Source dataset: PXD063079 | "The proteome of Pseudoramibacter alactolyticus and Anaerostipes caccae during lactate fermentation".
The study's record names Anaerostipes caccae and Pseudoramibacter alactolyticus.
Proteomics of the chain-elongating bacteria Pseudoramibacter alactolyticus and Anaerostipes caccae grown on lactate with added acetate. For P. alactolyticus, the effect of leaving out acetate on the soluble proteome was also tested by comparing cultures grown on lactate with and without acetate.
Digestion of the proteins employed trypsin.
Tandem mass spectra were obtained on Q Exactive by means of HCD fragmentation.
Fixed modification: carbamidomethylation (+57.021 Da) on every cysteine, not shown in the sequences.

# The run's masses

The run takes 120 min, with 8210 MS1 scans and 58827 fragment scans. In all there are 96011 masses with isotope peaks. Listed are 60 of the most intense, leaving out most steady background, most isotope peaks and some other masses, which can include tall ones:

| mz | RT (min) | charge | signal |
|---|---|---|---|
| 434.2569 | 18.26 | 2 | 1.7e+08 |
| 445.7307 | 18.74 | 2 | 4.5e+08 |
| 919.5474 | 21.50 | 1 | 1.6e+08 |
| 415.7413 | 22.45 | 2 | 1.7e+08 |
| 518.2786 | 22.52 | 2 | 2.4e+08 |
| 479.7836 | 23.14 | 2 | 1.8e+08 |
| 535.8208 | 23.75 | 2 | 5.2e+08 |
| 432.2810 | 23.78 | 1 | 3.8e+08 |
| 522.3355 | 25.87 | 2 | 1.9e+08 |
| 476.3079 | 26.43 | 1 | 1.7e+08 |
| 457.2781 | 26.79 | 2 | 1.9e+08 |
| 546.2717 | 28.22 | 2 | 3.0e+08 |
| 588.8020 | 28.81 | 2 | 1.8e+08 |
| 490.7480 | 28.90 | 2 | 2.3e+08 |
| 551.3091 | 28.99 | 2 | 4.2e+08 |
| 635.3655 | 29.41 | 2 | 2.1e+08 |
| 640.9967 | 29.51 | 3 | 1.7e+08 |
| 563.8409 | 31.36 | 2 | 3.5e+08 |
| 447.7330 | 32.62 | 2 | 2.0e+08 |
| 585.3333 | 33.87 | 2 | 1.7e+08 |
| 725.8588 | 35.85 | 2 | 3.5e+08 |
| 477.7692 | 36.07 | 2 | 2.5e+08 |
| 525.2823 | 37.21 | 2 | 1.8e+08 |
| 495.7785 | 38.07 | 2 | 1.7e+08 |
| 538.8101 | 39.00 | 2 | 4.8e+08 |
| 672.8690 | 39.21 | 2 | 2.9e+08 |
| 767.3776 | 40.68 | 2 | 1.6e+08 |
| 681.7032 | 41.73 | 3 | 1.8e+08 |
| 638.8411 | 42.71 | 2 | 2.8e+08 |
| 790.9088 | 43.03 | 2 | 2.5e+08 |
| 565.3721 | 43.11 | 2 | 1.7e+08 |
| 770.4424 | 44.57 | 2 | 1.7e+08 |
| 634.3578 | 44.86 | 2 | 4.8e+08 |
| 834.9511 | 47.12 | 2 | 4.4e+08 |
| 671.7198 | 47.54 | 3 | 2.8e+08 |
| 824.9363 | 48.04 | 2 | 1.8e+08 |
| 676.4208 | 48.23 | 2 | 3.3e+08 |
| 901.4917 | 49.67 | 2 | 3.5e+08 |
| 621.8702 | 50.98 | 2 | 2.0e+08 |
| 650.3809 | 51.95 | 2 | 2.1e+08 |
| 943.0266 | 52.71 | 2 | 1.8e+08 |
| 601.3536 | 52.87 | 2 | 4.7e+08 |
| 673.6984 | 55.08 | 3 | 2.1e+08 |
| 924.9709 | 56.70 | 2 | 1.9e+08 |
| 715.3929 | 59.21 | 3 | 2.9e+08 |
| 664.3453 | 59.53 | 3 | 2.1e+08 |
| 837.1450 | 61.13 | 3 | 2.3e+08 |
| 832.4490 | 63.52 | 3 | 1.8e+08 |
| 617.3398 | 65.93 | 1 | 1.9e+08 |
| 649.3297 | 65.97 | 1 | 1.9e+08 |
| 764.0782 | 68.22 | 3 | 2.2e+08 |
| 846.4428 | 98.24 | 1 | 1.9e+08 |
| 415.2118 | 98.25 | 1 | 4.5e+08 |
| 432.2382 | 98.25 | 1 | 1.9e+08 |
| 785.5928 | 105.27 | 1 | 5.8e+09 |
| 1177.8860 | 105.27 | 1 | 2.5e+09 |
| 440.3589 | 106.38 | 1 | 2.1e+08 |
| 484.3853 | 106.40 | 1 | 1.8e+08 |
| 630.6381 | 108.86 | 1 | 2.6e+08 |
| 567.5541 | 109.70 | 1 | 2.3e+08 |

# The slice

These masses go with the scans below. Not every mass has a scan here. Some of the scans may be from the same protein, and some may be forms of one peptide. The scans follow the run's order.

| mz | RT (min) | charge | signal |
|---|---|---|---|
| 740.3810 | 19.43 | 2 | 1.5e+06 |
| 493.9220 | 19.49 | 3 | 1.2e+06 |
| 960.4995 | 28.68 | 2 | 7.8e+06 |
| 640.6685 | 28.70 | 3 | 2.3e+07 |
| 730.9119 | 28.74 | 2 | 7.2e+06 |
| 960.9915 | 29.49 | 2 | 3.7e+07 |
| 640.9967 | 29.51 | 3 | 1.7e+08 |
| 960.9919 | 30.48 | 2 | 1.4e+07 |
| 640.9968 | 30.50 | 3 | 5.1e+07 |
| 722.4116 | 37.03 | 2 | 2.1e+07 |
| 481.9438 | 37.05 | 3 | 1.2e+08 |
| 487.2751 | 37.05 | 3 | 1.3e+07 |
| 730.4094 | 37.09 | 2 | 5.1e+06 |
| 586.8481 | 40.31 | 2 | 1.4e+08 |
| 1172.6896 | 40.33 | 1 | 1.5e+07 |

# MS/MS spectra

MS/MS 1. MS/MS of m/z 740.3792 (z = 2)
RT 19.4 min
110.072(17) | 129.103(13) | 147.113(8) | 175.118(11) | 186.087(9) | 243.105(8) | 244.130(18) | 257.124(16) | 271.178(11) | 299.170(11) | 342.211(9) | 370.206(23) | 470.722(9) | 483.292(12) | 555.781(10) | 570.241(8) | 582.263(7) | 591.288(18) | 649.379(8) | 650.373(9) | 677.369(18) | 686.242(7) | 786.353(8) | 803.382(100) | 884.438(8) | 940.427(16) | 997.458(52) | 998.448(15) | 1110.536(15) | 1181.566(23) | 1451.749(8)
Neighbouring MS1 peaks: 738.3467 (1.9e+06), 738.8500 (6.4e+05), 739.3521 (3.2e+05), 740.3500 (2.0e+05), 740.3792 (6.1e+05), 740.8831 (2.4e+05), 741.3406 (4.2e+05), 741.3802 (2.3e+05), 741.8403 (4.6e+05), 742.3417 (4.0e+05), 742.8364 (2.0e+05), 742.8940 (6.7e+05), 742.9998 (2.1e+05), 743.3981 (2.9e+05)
Peak labels:
- imm. H, 110.07
- y1+, 175.12
- b3+, 186.09
- b4+, 299.17
- a5+, 342.21
- b5+, 370.21
- y9++, 470.72
- b6+, 483.29
- y11++, 555.78
- y12++, 591.29
- a8+, 649.38
- b8+, 677.37
- y8-NH3+, 786.35
- y8+, 803.38
- y9+, 940.43
- y10+, 997.46
- y11+, 1110.54
- y12+, 1181.57
Assignment: GGAIAIGHPVGASGCR - 0.90
From: Acetyl-CoA acetyltransferase (ANACAC_00256, B0M9N4, Anaerostipes caccae)

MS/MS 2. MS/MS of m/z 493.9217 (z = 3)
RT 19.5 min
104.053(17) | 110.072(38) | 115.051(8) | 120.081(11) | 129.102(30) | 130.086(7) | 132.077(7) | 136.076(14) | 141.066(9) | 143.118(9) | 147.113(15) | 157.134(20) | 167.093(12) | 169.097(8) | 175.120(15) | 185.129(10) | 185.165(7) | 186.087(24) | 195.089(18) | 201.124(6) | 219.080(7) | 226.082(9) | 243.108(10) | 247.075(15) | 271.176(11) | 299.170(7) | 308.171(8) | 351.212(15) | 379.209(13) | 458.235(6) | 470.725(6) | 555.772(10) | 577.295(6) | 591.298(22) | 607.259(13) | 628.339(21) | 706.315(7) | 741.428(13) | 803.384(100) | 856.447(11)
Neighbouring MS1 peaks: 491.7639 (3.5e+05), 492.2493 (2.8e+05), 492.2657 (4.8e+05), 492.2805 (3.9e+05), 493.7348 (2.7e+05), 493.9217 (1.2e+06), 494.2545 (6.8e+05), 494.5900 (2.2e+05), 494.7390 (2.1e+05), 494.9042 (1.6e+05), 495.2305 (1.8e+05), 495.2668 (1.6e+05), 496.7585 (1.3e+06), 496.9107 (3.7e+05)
The same neutral mass as scan 1, at another charge and at about the same time. The peaks in common include scan 1's b3+, b4+, y1+, y8+, y9++, y11++ and y12++.
Peak labels:
- imm. H, 110.07
- b2+, 115.05
- int(AI-CO), 157.13
- int(GH-CO), 167.09
- y1+, 175.12
- int(AI), 185.13
- b3+, 186.09
- int(GH), 195.09
- a4+, 271.18
- b4+, 299.17
- int(IGH), 308.17
- int(AIGH), 379.21
- y9++, 470.73
- y11++, 555.77
- y12++, 591.30
- y6+, 607.26
- y8+, 803.38
Assignment: GGAIAIGHPVGASGCR - 0.99
From: Acetyl-CoA acetyltransferase (ANACAC_00256, B0M9N4, Anaerostipes caccae)

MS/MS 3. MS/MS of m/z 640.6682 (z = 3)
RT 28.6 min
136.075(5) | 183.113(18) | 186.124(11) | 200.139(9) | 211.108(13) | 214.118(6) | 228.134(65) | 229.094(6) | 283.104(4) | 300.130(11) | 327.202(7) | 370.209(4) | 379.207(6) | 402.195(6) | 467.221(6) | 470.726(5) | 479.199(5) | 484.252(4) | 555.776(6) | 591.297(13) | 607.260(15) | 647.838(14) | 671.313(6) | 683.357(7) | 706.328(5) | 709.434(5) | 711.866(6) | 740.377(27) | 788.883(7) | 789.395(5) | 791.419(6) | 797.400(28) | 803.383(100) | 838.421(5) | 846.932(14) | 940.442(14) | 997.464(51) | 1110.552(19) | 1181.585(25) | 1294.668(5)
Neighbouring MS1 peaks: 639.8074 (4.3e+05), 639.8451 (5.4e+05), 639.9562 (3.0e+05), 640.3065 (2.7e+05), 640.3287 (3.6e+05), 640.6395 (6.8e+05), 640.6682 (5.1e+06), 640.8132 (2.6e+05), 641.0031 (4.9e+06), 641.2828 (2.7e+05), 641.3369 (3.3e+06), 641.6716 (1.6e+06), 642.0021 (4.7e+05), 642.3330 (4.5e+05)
Compared with scan 1, the neutral mass is about 440.24 Da heavier. The peaks in common include scan 1's y8+, y9+, y9++, y10+, y11+, y11++, y12+ and y12++.
Peak labels:
- int(NV-CO), 186.12
- a2+, 200.14
- b2-NH3+, 211.11
- int(NV), 214.12
- b2+, 228.13
- int(NGG), 229.09
- int(NGGA), 300.13
- b3+, 327.20
- int(AIGH), 379.21
- y8++, 402.20
- y9++, 470.73
- y4+, 479.20
- y11++, 555.78
- y12++, 591.30
- y6+, 607.26
- y13++, 647.84
- y14++, 683.36
- y7+, 706.33
- y15++, 711.87
- y16++, 740.38
- y17-NH3++, 788.88
- y17++, 797.40
- y8+, 803.38
- y18-NH3++, 838.42
- y18++, 846.93
- y9+, 940.44
- y10+, 997.46
- y11+, 1110.55
- y12+, 1181.59
- y13+, 1294.67
Assignment: LNVNGGAIAIGHPVGASGCR - 0.99
From: Acetyl-CoA acetyltransferase (ANACAC_00256, B0M9N4, Anaerostipes caccae)

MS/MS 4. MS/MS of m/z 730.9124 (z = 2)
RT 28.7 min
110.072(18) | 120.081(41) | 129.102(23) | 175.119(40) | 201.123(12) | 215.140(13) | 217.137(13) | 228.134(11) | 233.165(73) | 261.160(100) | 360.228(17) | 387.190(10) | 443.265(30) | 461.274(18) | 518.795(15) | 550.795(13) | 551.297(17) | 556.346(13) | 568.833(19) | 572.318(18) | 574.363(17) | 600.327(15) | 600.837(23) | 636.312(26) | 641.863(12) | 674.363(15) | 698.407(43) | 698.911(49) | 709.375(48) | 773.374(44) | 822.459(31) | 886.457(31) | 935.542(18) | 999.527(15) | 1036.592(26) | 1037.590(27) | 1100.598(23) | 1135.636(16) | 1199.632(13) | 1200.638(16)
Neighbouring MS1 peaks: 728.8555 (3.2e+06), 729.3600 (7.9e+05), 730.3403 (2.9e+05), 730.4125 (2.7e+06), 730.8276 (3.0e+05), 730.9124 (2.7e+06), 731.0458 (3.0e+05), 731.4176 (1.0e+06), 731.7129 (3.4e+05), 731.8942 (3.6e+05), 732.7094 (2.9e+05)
Peak labels:
- imm. H, 110.07
- imm. F, 120.08
- y1+, 175.12
- int(VT), 201.12
- int(TL), 215.14
- a2+, 233.17
- b2+, 261.16
- b3+, 360.23
- y6++, 387.19
- b4-H2O+, 443.27
- b4+, 461.27
- y9-CH4SO++, 518.80
- y9++, 550.80
- y9++ M+1, 551.30
- b5-H2O+, 556.35
- y5-CH4SO+, 572.32
- b5+, 574.36
- y10++, 600.33
- y5+, 636.31
- precursor-CH4SO++, 698.41
- precursor-CH4SO++ M+1, 698.91
- y6-CH4SO+, 709.38
- y6+, 773.37
- y7-CH4SO+, 822.46
- y7+, 886.46
- y8-CH4SO+, 935.54
- y8+, 999.53
- y9-CH4SO+, 1036.59
- y9-CH4SO+ M+1, 1037.59
- y9+, 1100.60
Assignment: IFVTLLHAM[+15.9949]KDR via the M+1 peak - 0.99
From: Acetyl-CoA acetyltransferase (ANACAC_00256, B0M9N4, Anaerostipes caccae)

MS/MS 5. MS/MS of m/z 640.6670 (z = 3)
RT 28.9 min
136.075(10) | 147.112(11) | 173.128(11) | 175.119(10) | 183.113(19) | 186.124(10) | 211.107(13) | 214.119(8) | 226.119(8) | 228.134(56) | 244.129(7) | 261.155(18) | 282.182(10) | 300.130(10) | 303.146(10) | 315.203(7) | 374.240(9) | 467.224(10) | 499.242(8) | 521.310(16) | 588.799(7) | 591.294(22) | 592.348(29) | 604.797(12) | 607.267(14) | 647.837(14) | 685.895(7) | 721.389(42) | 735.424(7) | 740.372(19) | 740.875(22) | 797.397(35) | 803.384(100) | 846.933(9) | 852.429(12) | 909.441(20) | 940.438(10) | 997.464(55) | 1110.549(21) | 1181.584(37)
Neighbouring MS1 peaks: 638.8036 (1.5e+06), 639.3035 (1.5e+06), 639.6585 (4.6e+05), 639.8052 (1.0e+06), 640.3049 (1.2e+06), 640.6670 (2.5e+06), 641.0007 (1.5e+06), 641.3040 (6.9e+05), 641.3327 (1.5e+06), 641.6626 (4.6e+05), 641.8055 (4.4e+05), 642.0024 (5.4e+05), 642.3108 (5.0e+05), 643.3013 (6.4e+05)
The same precursor as scan 3 and at about the same time. Recurring here: that scan's y10+, y11+, y12+, y12++, y13++, y16++, y17++ and y18++.
Peak labels:
- y1+, 175.12
- int(NV-CO), 186.12
- b2-NH3+, 211.11
- int(NV), 214.12
- b2+, 228.13
- int(NGGA), 300.13
- y10++, 499.24
- y12++, 591.29
- y6+, 607.27
- y13++, 647.84
- b16++, 721.39
- y16++, 740.37
- y16++ M+1, 740.88
- y17++, 797.40
- y8+, 803.38
- y18++, 846.93
- y9+, 940.44
- y10+, 997.46
- y11+, 1110.55
- y12+, 1181.58
Assignment: LNVNGGAIAIGHPVGASGCR - 0.99
From: Acetyl-CoA acetyltransferase (ANACAC_00256, B0M9N4, Anaerostipes caccae)

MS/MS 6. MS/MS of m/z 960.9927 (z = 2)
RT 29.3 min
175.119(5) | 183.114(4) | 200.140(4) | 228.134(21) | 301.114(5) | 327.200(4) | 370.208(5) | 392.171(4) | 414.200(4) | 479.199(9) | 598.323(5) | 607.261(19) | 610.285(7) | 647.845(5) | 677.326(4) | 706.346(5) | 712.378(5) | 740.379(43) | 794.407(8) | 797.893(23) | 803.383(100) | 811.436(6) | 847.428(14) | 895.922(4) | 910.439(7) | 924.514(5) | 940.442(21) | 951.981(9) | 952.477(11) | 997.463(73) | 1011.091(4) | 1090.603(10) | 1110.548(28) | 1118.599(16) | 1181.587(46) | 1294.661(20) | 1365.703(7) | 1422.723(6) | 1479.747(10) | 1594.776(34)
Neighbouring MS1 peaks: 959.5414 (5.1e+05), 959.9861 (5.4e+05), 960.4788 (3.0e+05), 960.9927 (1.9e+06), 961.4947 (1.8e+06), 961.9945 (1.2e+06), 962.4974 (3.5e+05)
Compared with scan 3, the neutral mass is about 0.99 Da heavier. The peaks in common include scan 3's y6+, y8+, y9+, y10+, y11+, y12+, y13+ and y16++. Shifted by that mass, divided by the ion's charge: that scan's y17++ to 797.89, y18++ to 847.43.
Peak labels:
- y1+, 175.12
- a2+, 200.14
- b2+, 228.13
- int(N[+0.9840]GGA), 301.11
- b3+, 327.20
- y3+, 392.17
- y4+, 479.20
- y6+, 607.26
- b7-NH3+, 610.29
- y16++, 740.38
- b9-NH3+, 794.41
- y17++, 797.89
- y8+, 803.38
- b9+, 811.44
- y18++, 847.43
- b10+, 924.51
- y9+, 940.44
- precursor-H2O++, 951.98
- precursor-NH3++, 952.48
- y10+, 997.46
- a12+, 1090.60
- y11+, 1110.55
- b12+, 1118.60
- y12+, 1181.59
- y13+, 1294.66
- y14+, 1365.70
- y15+, 1422.72
- y16+, 1479.75
- y17+, 1594.78
Assignment: LNVN[+0.9840]GGAIAIGHPVGASGCR - 0.99
From: Acetyl-CoA acetyltransferase (ANACAC_00256, B0M9N4, Anaerostipes caccae)

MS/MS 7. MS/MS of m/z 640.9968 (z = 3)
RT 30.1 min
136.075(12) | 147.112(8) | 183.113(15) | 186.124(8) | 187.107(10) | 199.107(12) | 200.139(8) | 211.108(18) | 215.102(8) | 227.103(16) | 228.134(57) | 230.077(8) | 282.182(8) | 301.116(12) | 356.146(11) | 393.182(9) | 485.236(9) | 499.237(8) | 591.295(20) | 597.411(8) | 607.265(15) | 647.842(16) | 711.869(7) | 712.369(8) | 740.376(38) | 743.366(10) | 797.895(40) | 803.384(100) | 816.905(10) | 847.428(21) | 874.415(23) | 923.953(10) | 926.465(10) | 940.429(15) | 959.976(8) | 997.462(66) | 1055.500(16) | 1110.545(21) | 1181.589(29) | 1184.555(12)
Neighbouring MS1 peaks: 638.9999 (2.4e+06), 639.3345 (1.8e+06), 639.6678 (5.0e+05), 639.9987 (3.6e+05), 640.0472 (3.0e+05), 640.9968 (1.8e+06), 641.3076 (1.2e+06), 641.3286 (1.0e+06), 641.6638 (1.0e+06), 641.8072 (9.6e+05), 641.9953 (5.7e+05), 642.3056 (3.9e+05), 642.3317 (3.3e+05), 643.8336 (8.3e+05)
The same neutral mass as scan 6, in a different charge state. The peaks in common include scan 6's y8+, y9+, y10+, y11+, y12+, y16++, y17++ and y18++.
Peak labels:
- int(VN[+0.9840]-CO), 187.11
- a2+, 200.14
- b2-NH3+, 211.11
- int(VN[+0.9840]), 215.10
- b2+, 228.13
- int(N[+0.9840]GG), 230.08
- int(N[+0.9840]GGA), 301.12
- y10++, 499.24
- y12++, 591.30
- y6+, 607.27
- y13++, 647.84
- y15++, 711.87
- y15++ M+1, 712.37
- y16++, 740.38
- y17++, 797.90
- y8+, 803.38
- y18++, 847.43
- y9+, 940.43
- y10+, 997.46
- y11+, 1110.55
- y12+, 1181.59
Assignment: LNVN[+0.9840]GGAIAIGHPVGASGCR - 0.99
From: Acetyl-CoA acetyltransferase (ANACAC_00256, B0M9N4, Anaerostipes caccae)

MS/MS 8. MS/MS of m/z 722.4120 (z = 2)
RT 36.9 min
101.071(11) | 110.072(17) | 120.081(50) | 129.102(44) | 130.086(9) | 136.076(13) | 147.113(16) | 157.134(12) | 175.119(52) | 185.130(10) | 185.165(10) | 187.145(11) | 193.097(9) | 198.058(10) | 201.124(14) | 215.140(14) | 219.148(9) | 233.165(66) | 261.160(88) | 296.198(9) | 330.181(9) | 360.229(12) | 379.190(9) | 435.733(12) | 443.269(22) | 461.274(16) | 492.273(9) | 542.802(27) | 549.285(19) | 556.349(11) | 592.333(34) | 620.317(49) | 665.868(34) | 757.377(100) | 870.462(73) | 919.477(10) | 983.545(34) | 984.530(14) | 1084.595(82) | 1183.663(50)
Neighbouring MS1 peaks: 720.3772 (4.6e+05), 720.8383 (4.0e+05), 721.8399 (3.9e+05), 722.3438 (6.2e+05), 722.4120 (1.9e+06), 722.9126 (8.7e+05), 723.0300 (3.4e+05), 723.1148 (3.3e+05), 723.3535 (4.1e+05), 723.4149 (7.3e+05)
Peak labels:
- imm. H, 110.07
- imm. F, 120.08
- y1+, 175.12
- int(TL-CO), 187.15
- int(VT), 201.12
- int(TL), 215.14
- a2+, 233.17
- b2+, 261.16
- b3+, 360.23
- y6++, 379.19
- y7++, 435.73
- b4-H2O+, 443.27
- b4+, 461.27
- y8++, 492.27
- y9++, 542.80
- y4+, 549.29
- b5-H2O+, 556.35
- y10++, 592.33
- y5+, 620.32
- y11++, 665.87
- y6+, 757.38
- y7+, 870.46
- y8+, 983.55
- y9+, 1084.60
- y10+, 1183.66
Assignment: IFVTLLHAMKDR - 0.99
From: Acetyl-CoA acetyltransferase (ANACAC_00256, B0M9N4, Anaerostipes caccae)

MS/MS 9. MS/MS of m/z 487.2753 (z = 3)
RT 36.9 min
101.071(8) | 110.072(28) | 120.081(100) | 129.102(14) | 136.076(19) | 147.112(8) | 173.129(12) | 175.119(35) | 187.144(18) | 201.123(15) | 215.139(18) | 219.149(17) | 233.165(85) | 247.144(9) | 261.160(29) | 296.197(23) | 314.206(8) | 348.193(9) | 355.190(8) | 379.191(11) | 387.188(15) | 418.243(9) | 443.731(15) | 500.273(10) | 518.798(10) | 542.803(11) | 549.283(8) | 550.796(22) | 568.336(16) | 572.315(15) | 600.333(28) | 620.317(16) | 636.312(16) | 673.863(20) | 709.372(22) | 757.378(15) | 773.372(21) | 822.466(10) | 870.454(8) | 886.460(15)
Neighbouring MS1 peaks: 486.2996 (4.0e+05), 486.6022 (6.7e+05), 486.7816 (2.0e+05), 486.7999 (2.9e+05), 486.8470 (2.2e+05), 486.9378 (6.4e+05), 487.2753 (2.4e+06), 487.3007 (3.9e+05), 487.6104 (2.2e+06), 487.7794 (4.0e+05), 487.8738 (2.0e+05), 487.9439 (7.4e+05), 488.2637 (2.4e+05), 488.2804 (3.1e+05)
Relative to scan 8, this peptide measures about 15.99 Da heavier. Shared peaks include that scan's b2+ and y1+. Moved by the same mass, divided by the ion's charge: that scan's y5+ to 636.31, y6+ to 773.37, y6++ to 387.19, y7+ to 886.46, y7++ to 443.73.
Peak labels:
- imm. H, 110.07
- imm. F, 120.08
- int(VT-CO), 173.13
- y1+, 175.12
- int(TL-CO), 187.14
- int(VT), 201.12
- int(TL), 215.14
- int(FV-CO), 219.15
- a2+, 233.17
- int(FV), 247.14
- b2+, 261.16
- int(VTL-H2O), 296.20
- int(VTL), 314.21
- int(FVT), 348.19
- y6-CH4SO++, 355.19
- y6++, 387.19
- y3+, 418.24
- y7++, 443.73
- y8++, 500.27
- y9-CH4SO++, 518.80
- y9++, 550.80
- y10-CH4SO++, 568.34
- y5-CH4SO+, 572.32
- y10++, 600.33
- y5+, 636.31
- y11++, 673.86
- y6-CH4SO+, 709.37
- y6+, 773.37
- y7+, 886.46
Assignment: IFVTLLHAM[+15.9949]KDR - 0.98
From: Acetyl-CoA acetyltransferase (ANACAC_00256, B0M9N4, Anaerostipes caccae)

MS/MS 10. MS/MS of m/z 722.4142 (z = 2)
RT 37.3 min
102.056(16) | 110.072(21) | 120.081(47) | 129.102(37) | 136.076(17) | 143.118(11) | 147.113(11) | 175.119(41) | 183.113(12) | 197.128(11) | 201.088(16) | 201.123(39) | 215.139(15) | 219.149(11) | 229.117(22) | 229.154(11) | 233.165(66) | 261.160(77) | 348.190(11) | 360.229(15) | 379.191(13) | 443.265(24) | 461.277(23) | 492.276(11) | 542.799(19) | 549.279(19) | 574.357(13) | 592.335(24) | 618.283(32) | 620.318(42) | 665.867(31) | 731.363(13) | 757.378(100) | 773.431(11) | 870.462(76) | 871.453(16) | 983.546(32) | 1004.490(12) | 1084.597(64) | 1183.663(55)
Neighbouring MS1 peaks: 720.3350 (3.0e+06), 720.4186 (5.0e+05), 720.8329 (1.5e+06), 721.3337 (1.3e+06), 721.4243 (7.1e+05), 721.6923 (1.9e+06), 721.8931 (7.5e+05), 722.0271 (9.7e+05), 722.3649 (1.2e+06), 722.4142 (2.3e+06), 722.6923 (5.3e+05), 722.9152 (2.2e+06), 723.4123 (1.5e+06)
The same precursor as scan 8 and at about the same time. Recurring here: that scan's y7+, y8+, y8++, y9+, y9++, y10+, y10++ and y11++.
Peak labels:
- imm. H, 110.07
- imm. F, 120.08
- y1+, 175.12
- int(VT-H2O), 183.11
- int(TL-H2O), 197.13
- int(VT), 201.12
- int(TL), 215.14
- a2+, 233.17
- b2+, 261.16
- int(FVT), 348.19
- b3+, 360.23
- y6++, 379.19
- b4-H2O+, 443.27
- b4+, 461.28
- y8++, 492.28
- y9++, 542.80
- y4+, 549.28
- b5+, 574.36
- y10++, 592.34
- y5+, 620.32
- y11++, 665.87
- y6+, 757.38
- y7+, 870.46
- y8+, 983.55
- y9+, 1084.60
- y10+, 1183.66
Assignment: IFVTLLHAMKDR - 0.99
From: Acetyl-CoA acetyltransferase (ANACAC_00256, B0M9N4, Anaerostipes caccae)

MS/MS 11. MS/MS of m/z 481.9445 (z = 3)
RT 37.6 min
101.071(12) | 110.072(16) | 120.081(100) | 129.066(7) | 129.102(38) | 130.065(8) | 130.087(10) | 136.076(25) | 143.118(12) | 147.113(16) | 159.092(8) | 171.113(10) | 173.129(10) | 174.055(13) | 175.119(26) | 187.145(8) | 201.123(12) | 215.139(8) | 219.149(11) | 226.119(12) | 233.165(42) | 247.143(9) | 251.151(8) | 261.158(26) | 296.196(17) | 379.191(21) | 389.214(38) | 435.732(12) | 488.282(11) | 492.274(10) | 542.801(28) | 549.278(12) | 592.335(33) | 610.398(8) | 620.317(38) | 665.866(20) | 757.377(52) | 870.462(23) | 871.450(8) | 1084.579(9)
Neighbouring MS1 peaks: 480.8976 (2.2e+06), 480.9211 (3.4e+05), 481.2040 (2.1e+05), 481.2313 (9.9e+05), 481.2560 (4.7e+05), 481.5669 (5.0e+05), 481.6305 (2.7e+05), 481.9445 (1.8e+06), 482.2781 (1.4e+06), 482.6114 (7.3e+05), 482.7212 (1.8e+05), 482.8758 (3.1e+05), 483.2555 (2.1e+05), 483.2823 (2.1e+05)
The same neutral mass as scan 10, in a different charge state and at about the same time. Shared peaks include that scan's y6+, y6++, y7+, y8++, y9+, y9++, y10++ and y11++.
Peak labels:
- imm. H, 110.07
- imm. F, 120.08
- int(VT-CO), 173.13
- y1+, 175.12
- int(TL-CO), 187.15
- int(VT), 201.12
- int(TL), 215.14
- int(FV-CO), 219.15
- a2+, 233.17
- int(FV), 247.14
- int(LH), 251.15
- b2+, 261.16
- y6++, 379.19
- y7++, 435.73
- y8++, 492.27
- y9++, 542.80
- y4+, 549.28
- y10++, 592.34
- y5+, 620.32
- y11++, 665.87
- y6+, 757.38
- y7+, 870.46
- y9+, 1084.58
Assignment: IFVTLLHAMKDR - 0.99
From: Acetyl-CoA acetyltransferase (ANACAC_00256, B0M9N4, Anaerostipes caccae)

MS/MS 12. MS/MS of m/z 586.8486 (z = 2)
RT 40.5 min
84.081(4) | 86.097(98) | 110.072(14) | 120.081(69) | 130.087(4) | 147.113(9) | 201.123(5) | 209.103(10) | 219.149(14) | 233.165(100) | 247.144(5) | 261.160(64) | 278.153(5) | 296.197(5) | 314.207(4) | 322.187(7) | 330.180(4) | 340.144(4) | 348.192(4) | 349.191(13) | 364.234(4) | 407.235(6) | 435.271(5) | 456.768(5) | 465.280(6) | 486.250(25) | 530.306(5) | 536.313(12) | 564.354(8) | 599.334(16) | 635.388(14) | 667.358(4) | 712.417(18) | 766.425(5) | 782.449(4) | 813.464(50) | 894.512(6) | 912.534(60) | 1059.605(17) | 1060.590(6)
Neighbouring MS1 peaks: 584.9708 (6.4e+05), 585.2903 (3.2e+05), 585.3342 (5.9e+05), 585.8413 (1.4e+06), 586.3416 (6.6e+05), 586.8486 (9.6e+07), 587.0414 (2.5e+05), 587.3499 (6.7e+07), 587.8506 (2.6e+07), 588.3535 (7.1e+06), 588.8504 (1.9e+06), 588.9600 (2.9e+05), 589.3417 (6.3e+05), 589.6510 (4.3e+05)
Compared with scan 8, the neutral mass is about 271.13 Da lighter. The peaks in common include scan 8's b2+. Moved by the same mass: scan 8's y4+ to 278.15 (y2+ here), y5+ to 349.19 (y3+ here), y6+ to 486.25 (y4+ here), y7+ to 599.33 (y5+ here), y8+ to 712.42 (y6+ here).
Peak labels:
- imm. K-NH3, 84.08
- imm. L/I, 86.10
- imm. H, 110.07
- imm. F, 120.08
- y1-NH3+, 130.09
- y1+, 147.11
- int(VT), 201.12
- int(HA), 209.10
- int(FV-CO), 219.15
- a2+, 233.17
- int(FV), 247.14
- b2+, 261.16
- y2+, 278.15
- int(VTL-H2O), 296.20
- int(VTL), 314.21
- int(LHA), 322.19
- int(FVT-H2O), 330.18
- int(HAM), 340.14
- int(FVT), 348.19
- y3+, 349.19
- int(LLH), 364.23
- y7++, 407.24
- int(LLHA), 435.27
- y8++, 456.77
- int(TLLH), 465.28
- y4+, 486.25
- y9++, 530.31
- y5+, 599.33
- y6+, 712.42
- y7+, 813.46
- y8+, 912.53
- y9+, 1059.61
Assignment: IFVTLLHAMK - 0.99
From: Acetyl-CoA acetyltransferase (ANACAC_00256, B0M9N4, Anaerostipes caccae)

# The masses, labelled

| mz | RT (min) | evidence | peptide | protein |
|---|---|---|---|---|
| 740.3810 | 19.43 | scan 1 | GGAIAIGHPVGASGCR | Acetyl-CoA acetyltransferase (B0M9N4) |
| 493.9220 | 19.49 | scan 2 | GGAIAIGHPVGASGCR | Acetyl-CoA acetyltransferase (B0M9N4) |
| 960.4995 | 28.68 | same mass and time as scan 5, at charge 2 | LNVNGGAIAIGHPVGASGCR | Acetyl-CoA acetyltransferase (B0M9N4) |
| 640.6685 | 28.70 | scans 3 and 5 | LNVNGGAIAIGHPVGASGCR | Acetyl-CoA acetyltransferase (B0M9N4) |
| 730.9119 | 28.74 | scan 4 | IFVTLLHAM[+15.9949]KDR via the M+1 peak | Acetyl-CoA acetyltransferase (B0M9N4) |
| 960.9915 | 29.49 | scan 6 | LNVN[+0.9840]GGAIAIGHPVGASGCR | Acetyl-CoA acetyltransferase (B0M9N4) |
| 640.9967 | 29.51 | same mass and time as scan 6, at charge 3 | LNVN[+0.9840]GGAIAIGHPVGASGCR | Acetyl-CoA acetyltransferase (B0M9N4) |
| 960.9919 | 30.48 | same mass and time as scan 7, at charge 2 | LNVN[+0.9840]GGAIAIGHPVGASGCR | Acetyl-CoA acetyltransferase (B0M9N4) |
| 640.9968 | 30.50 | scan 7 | LNVN[+0.9840]GGAIAIGHPVGASGCR | Acetyl-CoA acetyltransferase (B0M9N4) |
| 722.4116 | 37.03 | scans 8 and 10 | IFVTLLHAMKDR | Acetyl-CoA acetyltransferase (B0M9N4) |
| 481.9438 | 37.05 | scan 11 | IFVTLLHAMKDR | Acetyl-CoA acetyltransferase (B0M9N4) |
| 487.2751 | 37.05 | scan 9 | IFVTLLHAM[+15.9949]KDR | Acetyl-CoA acetyltransferase (B0M9N4) |
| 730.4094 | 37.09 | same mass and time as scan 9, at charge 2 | IFVTLLHAM[+15.9949]KDR | Acetyl-CoA acetyltransferase (B0M9N4) |
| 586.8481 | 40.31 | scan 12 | IFVTLLHAMK | Acetyl-CoA acetyltransferase (B0M9N4) |
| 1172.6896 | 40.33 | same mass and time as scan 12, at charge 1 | IFVTLLHAMK | Acetyl-CoA acetyltransferase (B0M9N4) |

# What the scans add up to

- Scans 1, 2, 3, 4, 5, 6, 7, 8, 9, 10, 11 and 12: 4 peptides of Acetyl-CoA acetyltransferase (ANACAC_00256, B0M9N4, Anaerostipes caccae). These scans cover residues 338-369 of its 393 residues.